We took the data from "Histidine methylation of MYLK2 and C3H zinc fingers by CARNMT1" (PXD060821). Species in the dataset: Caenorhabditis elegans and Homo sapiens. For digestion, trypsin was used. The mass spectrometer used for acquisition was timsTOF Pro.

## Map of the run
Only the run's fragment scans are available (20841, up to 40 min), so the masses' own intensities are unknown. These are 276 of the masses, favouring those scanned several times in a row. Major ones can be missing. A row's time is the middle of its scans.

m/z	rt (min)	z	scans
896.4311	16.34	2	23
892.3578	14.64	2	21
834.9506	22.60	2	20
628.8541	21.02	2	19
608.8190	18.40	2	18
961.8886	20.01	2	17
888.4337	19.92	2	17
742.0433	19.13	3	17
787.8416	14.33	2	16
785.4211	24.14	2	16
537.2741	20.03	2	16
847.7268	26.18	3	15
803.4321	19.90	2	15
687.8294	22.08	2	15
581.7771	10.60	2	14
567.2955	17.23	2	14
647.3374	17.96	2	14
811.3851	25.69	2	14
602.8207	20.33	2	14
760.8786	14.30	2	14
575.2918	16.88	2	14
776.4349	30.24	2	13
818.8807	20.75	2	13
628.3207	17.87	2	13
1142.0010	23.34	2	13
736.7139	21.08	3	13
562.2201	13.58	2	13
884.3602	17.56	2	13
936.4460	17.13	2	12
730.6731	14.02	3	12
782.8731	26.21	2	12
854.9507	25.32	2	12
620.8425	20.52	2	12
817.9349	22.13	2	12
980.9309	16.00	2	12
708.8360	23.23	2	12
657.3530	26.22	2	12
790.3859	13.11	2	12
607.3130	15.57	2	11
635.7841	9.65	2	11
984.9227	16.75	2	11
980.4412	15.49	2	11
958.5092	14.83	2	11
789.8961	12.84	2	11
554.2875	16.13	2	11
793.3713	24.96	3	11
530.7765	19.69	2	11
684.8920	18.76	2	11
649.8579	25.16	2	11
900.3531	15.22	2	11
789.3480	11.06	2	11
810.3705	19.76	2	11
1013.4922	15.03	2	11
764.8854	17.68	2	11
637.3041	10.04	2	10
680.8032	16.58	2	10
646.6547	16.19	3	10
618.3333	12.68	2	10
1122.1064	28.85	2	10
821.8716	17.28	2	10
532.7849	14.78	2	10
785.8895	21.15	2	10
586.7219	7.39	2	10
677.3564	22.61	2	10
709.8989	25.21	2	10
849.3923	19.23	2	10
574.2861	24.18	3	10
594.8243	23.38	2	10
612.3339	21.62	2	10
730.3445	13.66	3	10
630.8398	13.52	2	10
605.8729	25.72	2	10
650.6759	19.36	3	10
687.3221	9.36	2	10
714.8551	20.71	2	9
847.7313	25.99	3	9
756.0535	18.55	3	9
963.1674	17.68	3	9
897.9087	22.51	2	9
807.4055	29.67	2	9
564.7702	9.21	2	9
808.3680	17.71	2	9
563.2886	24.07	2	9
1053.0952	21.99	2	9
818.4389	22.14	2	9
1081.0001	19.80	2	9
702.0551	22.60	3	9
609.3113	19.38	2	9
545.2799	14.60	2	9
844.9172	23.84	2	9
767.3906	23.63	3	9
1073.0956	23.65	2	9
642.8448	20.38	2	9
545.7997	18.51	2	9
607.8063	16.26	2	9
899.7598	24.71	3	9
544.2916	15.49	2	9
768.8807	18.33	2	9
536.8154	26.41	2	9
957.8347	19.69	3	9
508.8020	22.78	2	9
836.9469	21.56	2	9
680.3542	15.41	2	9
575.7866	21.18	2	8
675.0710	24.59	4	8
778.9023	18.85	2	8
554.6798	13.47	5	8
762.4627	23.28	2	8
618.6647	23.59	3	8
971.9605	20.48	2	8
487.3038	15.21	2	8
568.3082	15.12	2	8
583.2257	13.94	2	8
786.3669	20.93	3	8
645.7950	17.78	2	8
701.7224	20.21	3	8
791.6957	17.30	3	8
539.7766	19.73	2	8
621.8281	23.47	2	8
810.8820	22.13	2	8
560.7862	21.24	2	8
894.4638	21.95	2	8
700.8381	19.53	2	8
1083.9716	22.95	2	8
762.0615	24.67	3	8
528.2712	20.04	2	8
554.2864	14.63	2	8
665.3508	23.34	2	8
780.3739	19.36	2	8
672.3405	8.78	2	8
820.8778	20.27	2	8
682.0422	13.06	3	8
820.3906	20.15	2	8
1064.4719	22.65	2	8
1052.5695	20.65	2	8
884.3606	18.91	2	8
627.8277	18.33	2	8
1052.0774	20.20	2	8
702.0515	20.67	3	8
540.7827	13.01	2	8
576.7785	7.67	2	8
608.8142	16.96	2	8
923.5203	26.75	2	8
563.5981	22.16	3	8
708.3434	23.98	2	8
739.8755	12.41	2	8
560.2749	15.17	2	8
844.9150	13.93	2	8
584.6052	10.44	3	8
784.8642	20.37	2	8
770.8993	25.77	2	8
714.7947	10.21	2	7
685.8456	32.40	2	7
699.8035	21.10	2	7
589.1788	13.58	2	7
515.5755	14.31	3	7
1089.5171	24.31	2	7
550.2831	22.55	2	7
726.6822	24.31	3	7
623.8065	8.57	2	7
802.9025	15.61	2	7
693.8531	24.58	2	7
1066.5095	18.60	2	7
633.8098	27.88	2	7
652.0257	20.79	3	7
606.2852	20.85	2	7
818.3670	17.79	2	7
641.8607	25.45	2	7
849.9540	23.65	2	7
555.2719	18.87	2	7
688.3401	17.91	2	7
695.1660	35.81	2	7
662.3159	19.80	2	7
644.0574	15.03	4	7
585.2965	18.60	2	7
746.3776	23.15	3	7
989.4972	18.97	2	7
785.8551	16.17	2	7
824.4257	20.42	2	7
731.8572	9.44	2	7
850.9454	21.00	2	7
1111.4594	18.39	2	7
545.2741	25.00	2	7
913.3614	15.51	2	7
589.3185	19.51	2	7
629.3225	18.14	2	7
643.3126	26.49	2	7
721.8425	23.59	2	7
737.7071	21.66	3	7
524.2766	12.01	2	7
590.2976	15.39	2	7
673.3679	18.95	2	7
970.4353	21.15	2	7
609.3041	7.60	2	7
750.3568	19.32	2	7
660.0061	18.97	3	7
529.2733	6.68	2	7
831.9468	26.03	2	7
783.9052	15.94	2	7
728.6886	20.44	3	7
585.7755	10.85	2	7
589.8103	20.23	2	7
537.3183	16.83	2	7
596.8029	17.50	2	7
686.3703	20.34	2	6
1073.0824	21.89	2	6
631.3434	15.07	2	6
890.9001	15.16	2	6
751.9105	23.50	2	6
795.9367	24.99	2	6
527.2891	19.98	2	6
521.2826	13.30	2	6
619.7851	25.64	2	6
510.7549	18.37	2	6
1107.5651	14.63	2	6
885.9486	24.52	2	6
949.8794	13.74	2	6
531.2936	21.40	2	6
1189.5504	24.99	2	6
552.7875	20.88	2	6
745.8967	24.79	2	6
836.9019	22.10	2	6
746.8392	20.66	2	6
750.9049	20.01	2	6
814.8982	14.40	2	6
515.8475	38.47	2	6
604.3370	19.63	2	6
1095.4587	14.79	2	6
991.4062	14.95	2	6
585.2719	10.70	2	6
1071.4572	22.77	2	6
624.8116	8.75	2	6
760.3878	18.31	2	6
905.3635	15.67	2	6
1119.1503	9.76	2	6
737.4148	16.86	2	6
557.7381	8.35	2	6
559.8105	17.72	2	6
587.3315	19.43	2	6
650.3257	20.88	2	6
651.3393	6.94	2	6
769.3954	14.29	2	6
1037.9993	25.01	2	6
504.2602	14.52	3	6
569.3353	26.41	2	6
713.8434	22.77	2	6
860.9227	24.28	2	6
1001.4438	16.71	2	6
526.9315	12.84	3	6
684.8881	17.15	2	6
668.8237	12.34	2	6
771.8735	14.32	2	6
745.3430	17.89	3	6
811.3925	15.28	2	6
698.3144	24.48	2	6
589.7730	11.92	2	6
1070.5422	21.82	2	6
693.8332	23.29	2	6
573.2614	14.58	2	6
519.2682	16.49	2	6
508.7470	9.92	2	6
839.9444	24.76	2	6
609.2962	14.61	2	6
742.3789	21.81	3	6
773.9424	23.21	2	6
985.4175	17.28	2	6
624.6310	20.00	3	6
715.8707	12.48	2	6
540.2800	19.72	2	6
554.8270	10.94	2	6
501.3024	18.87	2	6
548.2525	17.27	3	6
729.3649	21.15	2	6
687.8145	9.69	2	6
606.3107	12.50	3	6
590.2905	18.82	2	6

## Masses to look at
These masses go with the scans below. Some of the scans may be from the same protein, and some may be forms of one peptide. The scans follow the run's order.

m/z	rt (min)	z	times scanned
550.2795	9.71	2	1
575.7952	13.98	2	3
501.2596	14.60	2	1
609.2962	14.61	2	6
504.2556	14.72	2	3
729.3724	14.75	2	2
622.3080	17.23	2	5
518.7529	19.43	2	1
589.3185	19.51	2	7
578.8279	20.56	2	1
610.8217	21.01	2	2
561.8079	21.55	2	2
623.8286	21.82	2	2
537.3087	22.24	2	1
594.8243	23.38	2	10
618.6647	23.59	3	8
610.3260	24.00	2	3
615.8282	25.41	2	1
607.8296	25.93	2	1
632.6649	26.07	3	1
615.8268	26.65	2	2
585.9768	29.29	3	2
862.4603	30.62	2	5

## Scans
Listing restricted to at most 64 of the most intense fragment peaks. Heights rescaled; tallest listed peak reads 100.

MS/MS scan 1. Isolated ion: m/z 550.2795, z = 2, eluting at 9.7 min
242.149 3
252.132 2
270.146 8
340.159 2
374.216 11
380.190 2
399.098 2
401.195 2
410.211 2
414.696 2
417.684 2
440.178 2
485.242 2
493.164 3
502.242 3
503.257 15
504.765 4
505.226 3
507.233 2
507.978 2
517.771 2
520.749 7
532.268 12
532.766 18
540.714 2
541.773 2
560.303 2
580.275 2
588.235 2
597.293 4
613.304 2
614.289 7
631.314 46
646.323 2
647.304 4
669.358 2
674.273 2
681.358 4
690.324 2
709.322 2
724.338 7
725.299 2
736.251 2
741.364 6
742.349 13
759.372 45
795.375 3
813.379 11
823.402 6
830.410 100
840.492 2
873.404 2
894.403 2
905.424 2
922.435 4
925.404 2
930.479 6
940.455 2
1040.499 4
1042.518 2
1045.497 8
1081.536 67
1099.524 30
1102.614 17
Likeliest peptide: (+42.01)-QVAQQEAQR, very likely
Source protein: Prohibitin-2 (PHB2, Q99623, Homo sapiens)
Annotation:
y3	374.216
y4	503.257
y4²⁺	252.132
y5	631.314
y6	759.372
y6²⁺	380.190
y7	830.410
b2	270.146
b5	597.293
y4-H2O	485.242
y5-H2O	613.304
y5-NH3	614.289
y6-H2O	741.364
y6-NH3	742.349
y7-NH3	813.379
b5-NH3	580.275
a2	242.149

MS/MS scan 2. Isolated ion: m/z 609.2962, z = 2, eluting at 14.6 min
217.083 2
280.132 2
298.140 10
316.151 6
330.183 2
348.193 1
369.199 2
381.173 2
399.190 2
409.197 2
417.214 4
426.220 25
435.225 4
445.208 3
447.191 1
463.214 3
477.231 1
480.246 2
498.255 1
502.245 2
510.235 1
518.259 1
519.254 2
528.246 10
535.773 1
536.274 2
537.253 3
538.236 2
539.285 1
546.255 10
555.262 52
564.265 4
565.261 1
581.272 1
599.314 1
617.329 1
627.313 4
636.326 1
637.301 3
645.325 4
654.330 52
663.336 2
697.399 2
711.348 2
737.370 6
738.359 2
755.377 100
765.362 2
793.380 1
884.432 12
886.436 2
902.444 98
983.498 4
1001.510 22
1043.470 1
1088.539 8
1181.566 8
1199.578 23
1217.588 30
Likeliest peptide: ESVFTVEGGHR, near certain
Source protein: Prohibitin-2 (PHB2, Q99623, Homo sapiens)
Annotation:
y3	369.199
y4	426.220
y5	555.262
y6	654.330
y7	755.377
y8	902.444
y9	1001.510
y10	1088.539
b2	217.083
b3	316.151
b4	463.214
b5	564.265
b6	663.336
b10	1043.470
y4-NH3	409.197
y5-H2O	537.253
y5-NH3	538.236
y6-H2O	636.326
y6-NH3	637.301
y7-H2O	737.370
y7-NH3	738.359
y8-H2O	884.432
y9-H2O	983.498
y10-H2O²⁺	535.773
b3-H2O	298.140
b4-H2O	445.208
b5-H2O	546.255
b6-H2O	645.325
a4	435.225
a5	536.274
prec	1217.588
internal VFT-H2O	330.183
internal VFT	348.193
internal FTVE	477.231

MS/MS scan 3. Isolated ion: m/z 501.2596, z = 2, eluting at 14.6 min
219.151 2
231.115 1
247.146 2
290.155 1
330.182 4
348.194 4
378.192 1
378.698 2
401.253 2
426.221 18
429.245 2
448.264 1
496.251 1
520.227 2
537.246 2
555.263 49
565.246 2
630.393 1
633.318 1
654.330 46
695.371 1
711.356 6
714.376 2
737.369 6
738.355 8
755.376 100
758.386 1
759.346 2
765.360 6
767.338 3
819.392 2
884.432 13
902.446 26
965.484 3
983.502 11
Relative to scan 2, the neutral mass is about 216.07 Da lighter. Recurring here: scan 2's y4, y5, y6, y7 and y8. Shifted by that mass: that scan's b4 to 247.146 (b2 here), b5 to 348.194 (b3 here).
Likeliest peptide: VFTVEGGHR, near certain
Source protein: Prohibitin-2 (PHB2, Q99623, Homo sapiens)
Annotation:
y4	426.221
y5	555.263
y6	654.330
y7	755.376
y7²⁺	378.192
y8	902.446
b2	247.146
b3	348.194
b6	633.318
y5-H2O	537.246
y7-H2O	737.369
y7-NH3	738.355
y8-H2O	884.432
b3-H2O	330.182
b4-H2O	429.245
a2	219.151

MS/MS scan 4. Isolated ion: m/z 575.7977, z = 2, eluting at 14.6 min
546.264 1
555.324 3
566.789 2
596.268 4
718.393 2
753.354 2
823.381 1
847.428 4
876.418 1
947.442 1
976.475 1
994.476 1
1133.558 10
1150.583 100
Likeliest peptide: RLGLDYEER, very likely
Source protein: Prohibitin-2 (PHB2, Q99623, Homo sapiens)
Annotation:
y4	596.268
y8	994.476
b5	555.324
b6	718.393
b7	847.428
b8	976.475
prec-H2O²⁺	566.789
prec	1150.583

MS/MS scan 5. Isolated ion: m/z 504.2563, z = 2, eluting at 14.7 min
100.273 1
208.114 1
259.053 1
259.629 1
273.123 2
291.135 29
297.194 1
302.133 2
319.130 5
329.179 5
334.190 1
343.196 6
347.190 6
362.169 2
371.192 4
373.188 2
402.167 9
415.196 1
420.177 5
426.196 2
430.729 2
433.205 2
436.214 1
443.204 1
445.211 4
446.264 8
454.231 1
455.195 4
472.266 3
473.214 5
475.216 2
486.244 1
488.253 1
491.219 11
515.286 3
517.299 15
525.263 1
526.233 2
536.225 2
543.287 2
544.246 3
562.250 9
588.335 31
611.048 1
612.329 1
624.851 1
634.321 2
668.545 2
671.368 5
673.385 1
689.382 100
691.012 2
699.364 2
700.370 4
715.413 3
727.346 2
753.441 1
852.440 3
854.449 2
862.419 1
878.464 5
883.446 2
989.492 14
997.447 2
Likeliest peptide: (+26.02)-EYTAAVEAK, very likely
Source protein: Prohibitin-2 (PHB2, Q99623, Homo sapiens)
Annotation:
y3	347.190
y4	446.264
y5	517.299
y6	588.335
y7	689.382
y8	852.440
b2	319.130
b3	420.177
b4	491.219
b5	562.250
y3-H2O	329.179
y7-H2O	671.368
b3-H2O	402.167
b5-H2O	544.246
a2	291.135
internal TAAV	343.196
internal AAVE	371.192

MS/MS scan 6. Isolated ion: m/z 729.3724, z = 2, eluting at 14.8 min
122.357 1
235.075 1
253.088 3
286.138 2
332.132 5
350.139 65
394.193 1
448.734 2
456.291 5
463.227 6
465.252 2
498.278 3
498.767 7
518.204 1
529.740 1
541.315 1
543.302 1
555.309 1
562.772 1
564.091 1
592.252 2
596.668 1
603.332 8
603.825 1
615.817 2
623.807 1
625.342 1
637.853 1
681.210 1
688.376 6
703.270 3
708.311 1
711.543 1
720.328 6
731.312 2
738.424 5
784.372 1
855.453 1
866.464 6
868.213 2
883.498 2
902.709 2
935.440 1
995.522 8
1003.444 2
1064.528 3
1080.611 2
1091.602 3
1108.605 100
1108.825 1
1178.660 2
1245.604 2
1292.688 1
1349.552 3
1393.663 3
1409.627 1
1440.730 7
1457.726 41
Likeliest peptide: VLSRPNAQELPSM(+15.99), near certain
Source protein: Prohibitin-2 (PHB2, Q99623, Homo sapiens)
Annotation:
y2	253.088
y3	350.139
y4	463.227
y6	720.328
y11	1245.604
b4	456.291
b7	738.424
b9	995.522
b10	1108.605
b11²⁺	603.332
b12	1292.688
y2-H2O	235.075
y3-CH4SO	286.138
y3-H2O	332.132
b10-NH3	1091.602
b12-H2O²⁺	637.853
a10	1080.611

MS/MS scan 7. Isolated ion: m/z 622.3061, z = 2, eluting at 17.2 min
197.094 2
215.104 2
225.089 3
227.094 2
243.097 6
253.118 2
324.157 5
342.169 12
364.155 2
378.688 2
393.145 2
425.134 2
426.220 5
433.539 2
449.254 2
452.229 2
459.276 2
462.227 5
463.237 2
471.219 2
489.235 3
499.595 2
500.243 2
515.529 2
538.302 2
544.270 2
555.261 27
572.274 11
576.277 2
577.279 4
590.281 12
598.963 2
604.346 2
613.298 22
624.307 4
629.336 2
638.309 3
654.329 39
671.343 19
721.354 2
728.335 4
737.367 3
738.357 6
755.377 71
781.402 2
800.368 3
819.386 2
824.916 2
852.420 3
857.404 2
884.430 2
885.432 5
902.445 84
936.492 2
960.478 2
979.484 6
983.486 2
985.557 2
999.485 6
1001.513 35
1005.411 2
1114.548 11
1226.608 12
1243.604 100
Likeliest peptide: (+26.02)-ESVFTVEGGHR, long shot
Source protein: Prohibitin-2 (PHB2, Q99623, Homo sapiens), if the peptide is right
Annotation:
y4	426.220
y5	555.261
y6	654.329
y7	755.377
y8	902.445
y9	1001.513
b2	243.097
b3	342.169
b4	489.235
b5	590.281
y7-H2O	737.367
y7-NH3	738.357
y8-H2O	884.430
b2-H2O	225.089
b3-H2O	324.157
b4-H2O	471.219
b5-H2O	572.274
b6-H2O	671.343
b8-H2O	857.404
a2	215.104
prec-H2O²⁺	613.298
prec	1243.604

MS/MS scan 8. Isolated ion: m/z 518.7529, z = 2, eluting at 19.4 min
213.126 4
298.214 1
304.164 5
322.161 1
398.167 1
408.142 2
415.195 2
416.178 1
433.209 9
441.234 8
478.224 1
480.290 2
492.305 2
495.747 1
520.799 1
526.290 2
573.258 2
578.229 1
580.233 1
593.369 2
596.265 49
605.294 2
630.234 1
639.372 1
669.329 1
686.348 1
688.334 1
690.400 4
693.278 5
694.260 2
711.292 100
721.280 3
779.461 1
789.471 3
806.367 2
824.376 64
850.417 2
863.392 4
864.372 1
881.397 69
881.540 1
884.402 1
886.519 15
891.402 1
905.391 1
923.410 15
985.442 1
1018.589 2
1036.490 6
Likeliest peptide: (+42.01)-LGLDYEER, very likely
Source protein: Prohibitin-2 (PHB2, Q99623, Homo sapiens)
Annotation:
y2	304.164
y3	433.209
y4	596.265
y5	711.292
y6	824.376
y7	881.397
b2	213.126
b4	441.234
y3-H2O	415.195
y3-NH3	416.178
y5-H2O	693.278
y5-NH3	694.260
y6-H2O	806.367
y7-H2O	863.392
y7-NH3	864.372
a3	298.214
prec	1036.490
internal DYE	408.142

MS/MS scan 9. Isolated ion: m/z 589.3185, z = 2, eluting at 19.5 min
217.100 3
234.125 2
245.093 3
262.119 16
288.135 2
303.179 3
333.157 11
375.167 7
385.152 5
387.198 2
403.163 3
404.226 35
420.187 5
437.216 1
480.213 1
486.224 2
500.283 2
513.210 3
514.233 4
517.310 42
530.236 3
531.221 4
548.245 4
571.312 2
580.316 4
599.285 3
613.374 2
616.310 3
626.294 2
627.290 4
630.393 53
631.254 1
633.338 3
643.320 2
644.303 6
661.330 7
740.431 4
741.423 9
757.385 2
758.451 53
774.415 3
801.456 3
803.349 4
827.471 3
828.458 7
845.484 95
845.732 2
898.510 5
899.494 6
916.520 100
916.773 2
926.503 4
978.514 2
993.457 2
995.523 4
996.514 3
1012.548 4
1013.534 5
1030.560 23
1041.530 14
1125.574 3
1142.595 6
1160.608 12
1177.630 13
Likeliest peptide: FNASQLITQR, near certain
Source protein: Prohibitin-2 (PHB2, Q99623, Homo sapiens) (or a close relative)
Annotation:
y2	303.179
y3	404.226
y4	517.310
y5	630.393
y6	758.451
y7	845.484
y8	916.520
y9	1030.560
b2	262.119
b3	333.157
b4	420.187
b5	548.245
b6	661.330
b7	774.415
y3-NH3	387.198
y4-NH3	500.283
y6-NH3	741.423
y7-H2O	827.471
y7-NH3	828.458
y8-H2O	898.510
y8-NH3	899.494
y9-H2O	1012.548
y9-NH3	1013.534
b2-NH3	245.093
b4-NH3	403.163
b5-H2O	530.236
b5-NH3	531.221
b6-H2O	643.320
b6-NH3	644.303
b7-NH3	757.385
a2	234.125
a6	633.338
prec-H2O²⁺	580.316
prec	1177.630

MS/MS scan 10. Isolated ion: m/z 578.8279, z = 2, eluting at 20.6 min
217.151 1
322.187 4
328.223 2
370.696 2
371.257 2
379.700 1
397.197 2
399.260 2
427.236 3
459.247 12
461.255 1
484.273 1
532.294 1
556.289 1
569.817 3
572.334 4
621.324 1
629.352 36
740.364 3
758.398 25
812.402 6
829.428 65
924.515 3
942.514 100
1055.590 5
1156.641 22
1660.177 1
Likeliest peptide: TILAEGLHFR, near certain
Source protein: Prohibitin-2 (PHB2, Q99623, Homo sapiens)
Annotation:
y2	322.187
y3	459.247
y4	572.334
y5	629.352
y6	758.398
y6²⁺	379.700
y7	829.428
y8	942.514
y9	1055.590
b3	328.223
b4	399.260
y6-H2O²⁺	370.696
y7-NH3	812.402
y8-H2O	924.515
prec-H2O²⁺	569.817
prec	1156.641

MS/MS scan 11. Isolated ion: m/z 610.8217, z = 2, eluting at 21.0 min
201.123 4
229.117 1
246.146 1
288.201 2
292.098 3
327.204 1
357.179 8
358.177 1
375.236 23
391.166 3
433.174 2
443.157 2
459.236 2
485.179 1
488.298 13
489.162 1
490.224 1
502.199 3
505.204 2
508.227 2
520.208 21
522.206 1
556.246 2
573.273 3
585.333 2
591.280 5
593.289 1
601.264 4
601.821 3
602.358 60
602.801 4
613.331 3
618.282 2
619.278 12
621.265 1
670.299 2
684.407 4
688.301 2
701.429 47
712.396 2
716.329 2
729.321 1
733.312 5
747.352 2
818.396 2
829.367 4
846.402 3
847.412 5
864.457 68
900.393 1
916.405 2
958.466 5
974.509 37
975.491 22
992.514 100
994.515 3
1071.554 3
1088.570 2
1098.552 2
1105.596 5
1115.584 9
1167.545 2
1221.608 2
Likeliest peptide: DLQM(+31.99)VNISLR, very likely
Source protein: Prohibitin-2 (PHB2, Q99623, Homo sapiens)
Annotation:
y2	288.201
y3	375.236
y5	602.358
y6	701.429
y7	864.457
y8	992.514
y9	1105.596
b2	229.117
b3	357.179
b4	520.208
b5	619.278
b6	733.312
b7	846.402
y5-NH3	585.333
y6-NH3	684.407
y8-H2O	974.509
y8-NH3	975.491
y9-NH3	1088.570
b4-H2O	502.199
b5-H2O	601.264
b7-NH3	829.367
b8-NH3	916.405
a2	201.123
a5	591.280
prec-H2O²⁺	601.821
internal VNI	327.204
internal QM(+31.99)V	391.166
internal QM(+31.99)VN	505.204

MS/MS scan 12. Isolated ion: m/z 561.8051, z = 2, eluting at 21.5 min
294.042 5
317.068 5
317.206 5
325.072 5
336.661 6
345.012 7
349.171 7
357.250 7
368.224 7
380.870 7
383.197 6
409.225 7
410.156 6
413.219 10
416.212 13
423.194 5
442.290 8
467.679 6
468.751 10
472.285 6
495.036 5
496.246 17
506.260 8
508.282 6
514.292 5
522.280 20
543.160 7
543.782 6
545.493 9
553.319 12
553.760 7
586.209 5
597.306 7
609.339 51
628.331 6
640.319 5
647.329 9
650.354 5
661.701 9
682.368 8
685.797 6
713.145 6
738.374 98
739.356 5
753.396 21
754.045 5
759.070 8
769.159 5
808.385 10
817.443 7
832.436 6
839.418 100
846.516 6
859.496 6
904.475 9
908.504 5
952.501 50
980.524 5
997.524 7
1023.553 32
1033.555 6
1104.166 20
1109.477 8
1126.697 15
Likeliest peptide: VAITELSFSR, very likely
Source protein: Prohibitin-2 (PHB2, Q99623, Homo sapiens)
Annotation:
y3	409.225
y4	496.246
y5	609.339
y6	738.374
y7	839.418
y8	952.501
y9	1023.553
b5	514.292

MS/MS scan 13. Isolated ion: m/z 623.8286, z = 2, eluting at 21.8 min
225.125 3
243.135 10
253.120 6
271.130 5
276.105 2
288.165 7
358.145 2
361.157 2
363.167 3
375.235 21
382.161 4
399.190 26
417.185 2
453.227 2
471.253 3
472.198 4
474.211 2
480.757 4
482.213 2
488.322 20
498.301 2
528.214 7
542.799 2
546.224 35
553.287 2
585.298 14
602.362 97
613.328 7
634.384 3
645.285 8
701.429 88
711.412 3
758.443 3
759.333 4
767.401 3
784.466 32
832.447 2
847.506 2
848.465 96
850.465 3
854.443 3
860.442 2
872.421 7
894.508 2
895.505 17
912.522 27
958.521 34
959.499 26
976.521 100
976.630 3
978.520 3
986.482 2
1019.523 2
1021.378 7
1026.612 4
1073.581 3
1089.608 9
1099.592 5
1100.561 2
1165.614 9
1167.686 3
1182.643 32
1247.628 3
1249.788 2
Relative to scan 11, the neutral mass is about 26.01 Da heavier. The peaks in common include that scan's y3, y5 and y6. Shifted by that mass: that scan's b4 to 546.224, b5 to 645.285, b6 to 759.333, b7 to 872.421.
Likeliest peptide: (+42.01)-DLQM(+15.99)VNISLR, very likely
Source protein: Prohibitin-2 (PHB2, Q99623, Homo sapiens)
Annotation:
y3	375.235
y4	488.322
y5	602.362
y6	701.429
y7	848.465
y8	976.521
y9	1089.608
b2	271.130
b3	399.190
b4	546.224
b5	645.285
b6	759.333
b7	872.421
y7-CH4SO	784.466
y8-CH4SO	912.522
y8-H2O	958.521
y8-NH3	959.499
b2-H2O	253.120
b3-NH3	382.161
b4-H2O	528.214
a2	243.135
internal M(+15.99)VN	361.157

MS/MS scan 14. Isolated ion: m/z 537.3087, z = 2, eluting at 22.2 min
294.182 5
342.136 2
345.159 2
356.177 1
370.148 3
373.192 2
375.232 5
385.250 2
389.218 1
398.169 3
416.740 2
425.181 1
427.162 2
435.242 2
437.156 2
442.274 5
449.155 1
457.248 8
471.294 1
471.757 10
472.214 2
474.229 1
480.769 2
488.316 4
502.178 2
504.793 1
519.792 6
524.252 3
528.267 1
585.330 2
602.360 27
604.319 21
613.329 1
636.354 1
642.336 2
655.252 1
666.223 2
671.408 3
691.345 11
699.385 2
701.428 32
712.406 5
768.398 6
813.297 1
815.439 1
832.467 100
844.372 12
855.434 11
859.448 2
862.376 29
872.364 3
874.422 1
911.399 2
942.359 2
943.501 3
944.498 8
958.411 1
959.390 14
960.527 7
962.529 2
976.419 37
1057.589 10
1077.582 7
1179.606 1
Relative to scan 11, this peptide measures about 147.03 Da lighter. Recurring here: that scan's y3, y5 and y6. Moved by the same mass: that scan's b4 to 373.192 (b3 here), b7 to 699.385 (b6 here).
Likeliest peptide: LQMVNISLR, near certain
Source protein: Prohibitin-2 (PHB2, Q99623, Homo sapiens)
Annotation:
y3	375.232
y4	488.316
y5	602.360
y6	701.428
y7	832.467
y7²⁺	416.740
y8	960.527
y8²⁺	480.769
b3	373.192
b6	699.385
y4-NH3	471.294
y5-NH3	585.330
y7-NH3	815.439
y8-NH3	943.501
y8-H2O²⁺	471.757
b7-H2O	768.398
internal MVN	345.159

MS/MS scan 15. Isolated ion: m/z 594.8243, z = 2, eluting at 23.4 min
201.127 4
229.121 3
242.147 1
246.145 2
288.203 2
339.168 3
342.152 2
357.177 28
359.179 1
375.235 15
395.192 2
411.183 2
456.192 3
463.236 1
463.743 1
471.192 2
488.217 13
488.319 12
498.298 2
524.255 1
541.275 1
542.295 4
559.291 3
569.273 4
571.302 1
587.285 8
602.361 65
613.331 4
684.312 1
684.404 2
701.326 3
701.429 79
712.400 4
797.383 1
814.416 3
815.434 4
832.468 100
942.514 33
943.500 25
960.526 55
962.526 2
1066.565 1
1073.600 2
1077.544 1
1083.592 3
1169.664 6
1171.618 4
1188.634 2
Relative to scan 11, the neutral mass is about 31.99 Da lighter. The peaks in common include scan 11's b2, b3, y2, y3, y5 and y6. Moved by the same mass: scan 11's b4 to 488.217, b5 to 587.285, b6 to 701.326, b7 to 814.416, y7 to 832.468.
Likeliest peptide: DLQMVNISLR, near certain
Source protein: Prohibitin-2 (PHB2, Q99623, Homo sapiens)
Annotation:
y2	288.203
y3	375.235
y4	488.319
y5	602.361
y6	701.429
y7	832.468
y8	960.526
b2	229.121
b3	357.177
b4	488.217
b5	587.285
b6	701.326
b7	814.416
y6-NH3	684.404
y8-H2O	942.514
y8-NH3	943.500
b3-H2O	339.168
b4-NH3	471.192
b5-H2O	569.273
b7-NH3	797.383
a5	559.291
prec	1188.634

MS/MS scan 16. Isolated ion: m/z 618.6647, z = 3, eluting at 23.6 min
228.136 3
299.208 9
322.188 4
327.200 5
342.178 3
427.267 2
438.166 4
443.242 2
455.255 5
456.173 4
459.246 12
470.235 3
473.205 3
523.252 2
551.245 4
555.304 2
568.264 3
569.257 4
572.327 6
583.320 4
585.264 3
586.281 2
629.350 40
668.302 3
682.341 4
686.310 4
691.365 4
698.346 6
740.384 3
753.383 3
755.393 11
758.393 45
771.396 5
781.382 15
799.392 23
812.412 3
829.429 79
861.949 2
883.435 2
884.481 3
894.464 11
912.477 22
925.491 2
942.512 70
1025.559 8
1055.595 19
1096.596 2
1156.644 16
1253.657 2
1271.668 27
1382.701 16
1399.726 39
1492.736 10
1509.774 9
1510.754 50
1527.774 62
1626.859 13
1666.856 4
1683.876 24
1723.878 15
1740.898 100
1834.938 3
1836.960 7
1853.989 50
Compared with scan 10, the neutral mass is about 697.33 Da heavier. Recurring here: that scan's y2, y3, y4, y5, y6, y7, y8 and y9. Moved by the same mass: that scan's b3 to 1025.559 (b10 here), b4 to 1096.596 (b11 here).
Likeliest peptide: IGGVQQDTILAEGLHFR, near certain
Source protein: Prohibitin-2 (PHB2, Q99623, Homo sapiens)
Annotation:
y2	322.188
y3	459.246
y4	572.327
y5	629.350
y6	758.393
y7	829.429
y8	942.512
y9	1055.595
y10	1156.644
y11	1271.668
y12	1399.726
y13	1527.774
y14	1626.859
y15	1683.876
y16	1740.898
b3	228.136
b4	327.200
b5	455.255
b6	583.320
b7	698.346
b8	799.392
b9	912.477
b10	1025.559
b11	1096.596
y4-NH3	555.304
y6-H2O	740.384
y7-NH3	812.412
y8-NH3	925.491
y11-H2O	1253.657
y12-NH3	1382.701
y12-H2O²⁺	691.365
y13-H2O	1509.774
y13-NH3	1510.754
y13-H2O²⁺	755.393
y15-NH3	1666.856
y16-NH3	1723.878
y16-H2O²⁺	861.949
b8-H2O	781.382
b9-H2O	894.464
a4	299.208
a5	427.267
a8	771.396
a9	884.481
prec	1853.989
internal GGVQ	342.178

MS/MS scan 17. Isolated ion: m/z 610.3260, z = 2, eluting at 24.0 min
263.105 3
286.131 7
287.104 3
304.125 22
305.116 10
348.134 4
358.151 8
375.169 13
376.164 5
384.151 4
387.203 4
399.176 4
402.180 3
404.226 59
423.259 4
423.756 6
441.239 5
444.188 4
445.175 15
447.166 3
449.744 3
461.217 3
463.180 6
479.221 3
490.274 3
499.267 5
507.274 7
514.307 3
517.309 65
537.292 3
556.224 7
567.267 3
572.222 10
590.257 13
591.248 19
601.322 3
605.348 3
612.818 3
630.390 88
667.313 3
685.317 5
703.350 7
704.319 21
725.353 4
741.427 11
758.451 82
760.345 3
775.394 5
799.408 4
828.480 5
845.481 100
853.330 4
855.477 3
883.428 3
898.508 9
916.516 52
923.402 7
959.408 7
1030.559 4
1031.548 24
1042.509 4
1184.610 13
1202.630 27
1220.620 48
Relative to scan 9, the neutral mass is about 42.02 Da heavier. Shared peaks include scan 9's y3, y4, y5, y6, y7, y8 and y9. Moved by the same mass: that scan's b2 to 304.125, b3 to 375.169, b5 to 590.257, b6 to 703.350.
Likeliest peptide: (+42.01)-FNASQLITQR, likely
Source protein: Prohibitin-2 (PHB2, Q99623, Homo sapiens) (or a close relative), if the peptide is right
Annotation:
y3	404.226
y4	517.309
y5	630.390
y6	758.451
y7	845.481
y8	916.516
y9	1030.559
b2	304.125
b3	375.169
b5	590.257
b6	703.350
y3-NH3	387.203
y6-NH3	741.427
y8-H2O	898.508
y9-NH3²⁺	507.274
b2-NH3	287.104
b4-H2O	444.188
b4-NH3	445.175
b6-H2O	685.317
b7-NH3	799.408
prec-H2O²⁺	601.322

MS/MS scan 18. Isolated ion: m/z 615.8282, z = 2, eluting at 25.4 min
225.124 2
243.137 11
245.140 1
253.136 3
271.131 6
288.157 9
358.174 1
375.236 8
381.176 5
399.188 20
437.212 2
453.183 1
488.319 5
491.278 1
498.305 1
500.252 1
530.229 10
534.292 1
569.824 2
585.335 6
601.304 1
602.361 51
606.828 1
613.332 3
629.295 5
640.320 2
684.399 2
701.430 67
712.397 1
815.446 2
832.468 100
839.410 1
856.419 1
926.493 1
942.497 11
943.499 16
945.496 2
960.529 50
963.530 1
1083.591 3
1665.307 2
Relative to scan 13, this peptide measures about 16.00 Da lighter. Shared peaks include that scan's b2, b3, y3, y4, y5 and y6. Moved by the same mass: scan 13's b4 to 530.229, b5 to 629.295, b7 to 856.419, y7 to 832.468, y8 to 960.529.
Likeliest peptide: (+42.01)-DLQMVNISLR, likely
Source protein: Prohibitin-2 (PHB2, Q99623, Homo sapiens), if the peptide is right
Annotation:
y3	375.236
y4	488.319
y5	602.361
y6	701.430
y7	832.468
y8	960.529
b2	271.131
b3	399.188
b4	530.229
b5	629.295
b7	856.419
y5-NH3	585.335
y6-NH3	684.399
y7-NH3	815.446
y8-NH3	943.499
b3-H2O	381.176
a2	243.137
a5	601.304
prec-H2O²⁺	606.828

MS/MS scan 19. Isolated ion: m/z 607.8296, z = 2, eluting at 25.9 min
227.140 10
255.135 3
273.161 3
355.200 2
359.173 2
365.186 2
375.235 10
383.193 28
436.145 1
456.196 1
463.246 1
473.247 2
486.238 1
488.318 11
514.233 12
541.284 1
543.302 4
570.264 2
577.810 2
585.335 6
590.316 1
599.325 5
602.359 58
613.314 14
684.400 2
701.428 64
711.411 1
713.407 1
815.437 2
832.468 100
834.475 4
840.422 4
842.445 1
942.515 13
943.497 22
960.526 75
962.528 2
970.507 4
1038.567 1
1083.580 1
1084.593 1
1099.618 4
Relative to scan 15, this peptide measures about 26.01 Da heavier. The peaks in common include that scan's y3, y4, y5, y6, y7 and y8. Shifted by that mass: scan 15's b2 to 255.135, b3 to 383.193, b4 to 514.233, b7 to 840.422.
Likeliest peptide: (+26.02)-DLQMVNISLR, likely
Source protein: Prohibitin-2 (PHB2, Q99623, Homo sapiens), if the peptide is right
Annotation:
y3	375.235
y4	488.318
y5	602.359
y6	701.428
y7	832.468
y8	960.526
b2	255.135
b3	383.193
b4	514.233
b7	840.422
y5-NH3	585.335
y6-NH3	684.400
y7-NH3	815.437
y8-H2O	942.515
y8-NH3	943.497
b3-H2O	365.186
a2	227.140
a3	355.200
a4	486.238
prec-NH3²⁺	599.325
internal QMV	359.173

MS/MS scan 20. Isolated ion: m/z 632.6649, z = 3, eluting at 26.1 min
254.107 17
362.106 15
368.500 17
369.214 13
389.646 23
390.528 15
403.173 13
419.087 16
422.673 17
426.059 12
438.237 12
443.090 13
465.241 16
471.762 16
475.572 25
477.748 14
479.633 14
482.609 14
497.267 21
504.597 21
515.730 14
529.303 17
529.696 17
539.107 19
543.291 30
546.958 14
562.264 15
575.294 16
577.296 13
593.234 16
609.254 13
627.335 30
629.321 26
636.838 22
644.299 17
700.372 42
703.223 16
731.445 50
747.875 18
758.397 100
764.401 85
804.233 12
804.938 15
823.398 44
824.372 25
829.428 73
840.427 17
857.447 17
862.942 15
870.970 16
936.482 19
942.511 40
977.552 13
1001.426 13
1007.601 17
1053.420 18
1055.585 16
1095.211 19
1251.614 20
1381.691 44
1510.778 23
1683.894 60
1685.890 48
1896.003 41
Compared with scan 16, the neutral mass is about 42.00 Da heavier. The peaks in common include that scan's y6, y7, y8, y9 and y15. Moved by the same mass: scan 16's b5 to 497.267.
Likeliest peptide: (+42.01)-IGGVQQDTILAEGLHFR, likely
Source protein: Prohibitin-2 (PHB2, Q99623, Homo sapiens), if the peptide is right
Annotation:
y6	758.397
y7	829.428
y8	942.511
y8²⁺	471.762
y9	1055.585
y12²⁺	700.372
y13²⁺	764.401
y15	1683.894
y16²⁺	870.970
b4	369.214
b5	497.267
y11-H2O²⁺	627.335
y13-NH3	1510.778
y14-H2O²⁺	804.938
b8-H2O	823.398
b8-NH3	824.372
b9-H2O	936.482
prec	1896.003

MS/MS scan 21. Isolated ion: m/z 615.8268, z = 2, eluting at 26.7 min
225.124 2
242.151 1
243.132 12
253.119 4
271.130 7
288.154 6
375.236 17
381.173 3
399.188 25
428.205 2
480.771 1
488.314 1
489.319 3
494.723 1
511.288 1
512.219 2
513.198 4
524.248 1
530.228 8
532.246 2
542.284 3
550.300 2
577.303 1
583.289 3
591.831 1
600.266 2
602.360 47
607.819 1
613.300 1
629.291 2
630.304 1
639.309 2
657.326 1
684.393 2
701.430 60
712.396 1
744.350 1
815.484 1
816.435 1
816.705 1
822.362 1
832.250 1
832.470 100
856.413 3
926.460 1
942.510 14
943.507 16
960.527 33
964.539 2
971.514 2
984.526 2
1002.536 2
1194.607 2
Likeliest peptide: (+42.01)-DLQMVNISLR, toss-up
Source protein: Prohibitin-2 (PHB2, Q99623, Homo sapiens), if the peptide is right
Annotation:
y3	375.236
y4	488.314
y5	602.360
y6	701.430
y7	832.470
y8	960.527
y8²⁺	480.771
b2	271.130
b3	399.188
b4	530.228
b5	629.291
b7	856.413
y6-NH3	684.393
y8-H2O	942.510
y8-NH3	943.507
b2-H2O	253.119
b3-H2O	381.173
b4-H2O	512.219
b4-NH3	513.198
a2	243.132
internal LQ	242.151

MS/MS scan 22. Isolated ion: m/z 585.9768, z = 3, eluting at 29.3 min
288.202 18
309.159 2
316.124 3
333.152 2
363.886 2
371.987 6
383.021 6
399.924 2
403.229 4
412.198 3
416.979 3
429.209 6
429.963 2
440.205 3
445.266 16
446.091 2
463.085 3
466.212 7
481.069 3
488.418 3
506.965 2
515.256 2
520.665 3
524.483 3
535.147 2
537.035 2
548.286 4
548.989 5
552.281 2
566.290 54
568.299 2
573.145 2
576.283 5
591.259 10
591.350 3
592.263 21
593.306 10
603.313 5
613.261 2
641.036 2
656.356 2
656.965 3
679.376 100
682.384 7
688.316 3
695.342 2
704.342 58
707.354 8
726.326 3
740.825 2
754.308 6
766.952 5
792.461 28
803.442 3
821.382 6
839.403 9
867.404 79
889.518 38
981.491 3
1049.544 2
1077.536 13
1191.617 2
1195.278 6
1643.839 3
Likeliest peptide: IPW(+31.99)FQYPIIYDIR, very likely
Source protein: Prohibitin-2 (PHB2, Q99623, Homo sapiens) (or a close relative)
Annotation:
y2	288.202
y3	403.229
y4	566.290
y5	679.376
y6	792.461
y7	889.518
y7²⁺	445.266
b3	429.209
b4	576.283
b5	704.342
b6	867.404
b8	1077.536
y4-H2O	548.286
a6	839.403
a8	1049.544
internal PW(+31.99)FQ	591.259

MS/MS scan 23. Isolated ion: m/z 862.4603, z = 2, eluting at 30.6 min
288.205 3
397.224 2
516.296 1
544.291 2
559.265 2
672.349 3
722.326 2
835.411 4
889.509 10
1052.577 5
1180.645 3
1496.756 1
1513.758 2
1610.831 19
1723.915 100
Relative to scan 22, this peptide measures about 32.00 Da lighter. Shared peaks include scan 22's y2 and y7. Moved by the same mass: that scan's b4 to 544.291, b5 to 672.349, b6 to 835.411.
Likeliest peptide: IPWFQYPIIYDIR, near certain
Source protein: Prohibitin-2 (PHB2, Q99623, Homo sapiens) (or a close relative)
Annotation:
y2	288.205
y7	889.509
y8	1052.577
y9	1180.645
y11	1513.758
y12	1610.831
b3	397.224
b4	544.291
b5	672.349
b6	835.411
y11-NH3	1496.756
a4	516.296
prec	1723.915
internal PWFQ	559.265
internal PWFQY	722.326

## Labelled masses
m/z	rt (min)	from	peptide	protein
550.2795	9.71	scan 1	(+42.01)-QVAQQEAQR	PHB2
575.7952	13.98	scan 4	RLGLDYEER	PHB2
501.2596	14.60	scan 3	VFTVEGGHR	PHB2
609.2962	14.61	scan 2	ESVFTVEGGHR	PHB2
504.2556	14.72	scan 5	(+26.02)-EYTAAVEAK	PHB2
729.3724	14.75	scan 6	VLSRPNAQELPSM(+15.99)	PHB2
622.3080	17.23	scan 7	(+26.02)-ESVFTVEGGHR (only a guess)	PHB2, if the peptide is right
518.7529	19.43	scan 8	(+42.01)-LGLDYEER	PHB2
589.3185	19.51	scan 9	FNASQLITQR	PHB2 (or a close relative)
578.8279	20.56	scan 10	TILAEGLHFR	PHB2
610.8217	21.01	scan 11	DLQM(+31.99)VNISLR	PHB2
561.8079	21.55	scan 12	VAITELSFSR	PHB2
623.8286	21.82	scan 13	(+42.01)-DLQM(+15.99)VNISLR	PHB2
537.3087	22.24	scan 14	LQMVNISLR	PHB2
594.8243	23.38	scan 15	DLQMVNISLR	PHB2
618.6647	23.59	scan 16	IGGVQQDTILAEGLHFR	PHB2
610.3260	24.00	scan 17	(+42.01)-FNASQLITQR (uncertain)	PHB2 (or a close relative), if the peptide is right
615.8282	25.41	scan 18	(+42.01)-DLQMVNISLR (uncertain)	PHB2, if the peptide is right
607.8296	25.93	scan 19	(+26.02)-DLQMVNISLR (uncertain)	PHB2, if the peptide is right
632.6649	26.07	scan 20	(+42.01)-IGGVQQDTILAEGLHFR (uncertain)	PHB2, if the peptide is right
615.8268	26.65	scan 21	(+42.01)-DLQMVNISLR (only a guess)	PHB2, if the peptide is right
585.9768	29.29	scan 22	IPW(+31.99)FQYPIIYDIR	PHB2 (or a close relative)
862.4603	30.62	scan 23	IPWFQYPIIYDIR	PHB2 (or a close relative)

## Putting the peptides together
- Scans 1, 2, 3, 4, 5, 6, 8, 9, 10, 11, 12, 13, 14, 15, 16, 22 and 23: 14 peptides of Prohibitin-2 (PHB2, Q99623, Homo sapiens). These scans cover residues 38-48, 55-84, 98-120, 123-131, 148-157 and 182-209 of its 299 residues. 2 of the peptides could also come from a close relative. Scans 7, 17, 18, 19, 20 and 21 may belong here too.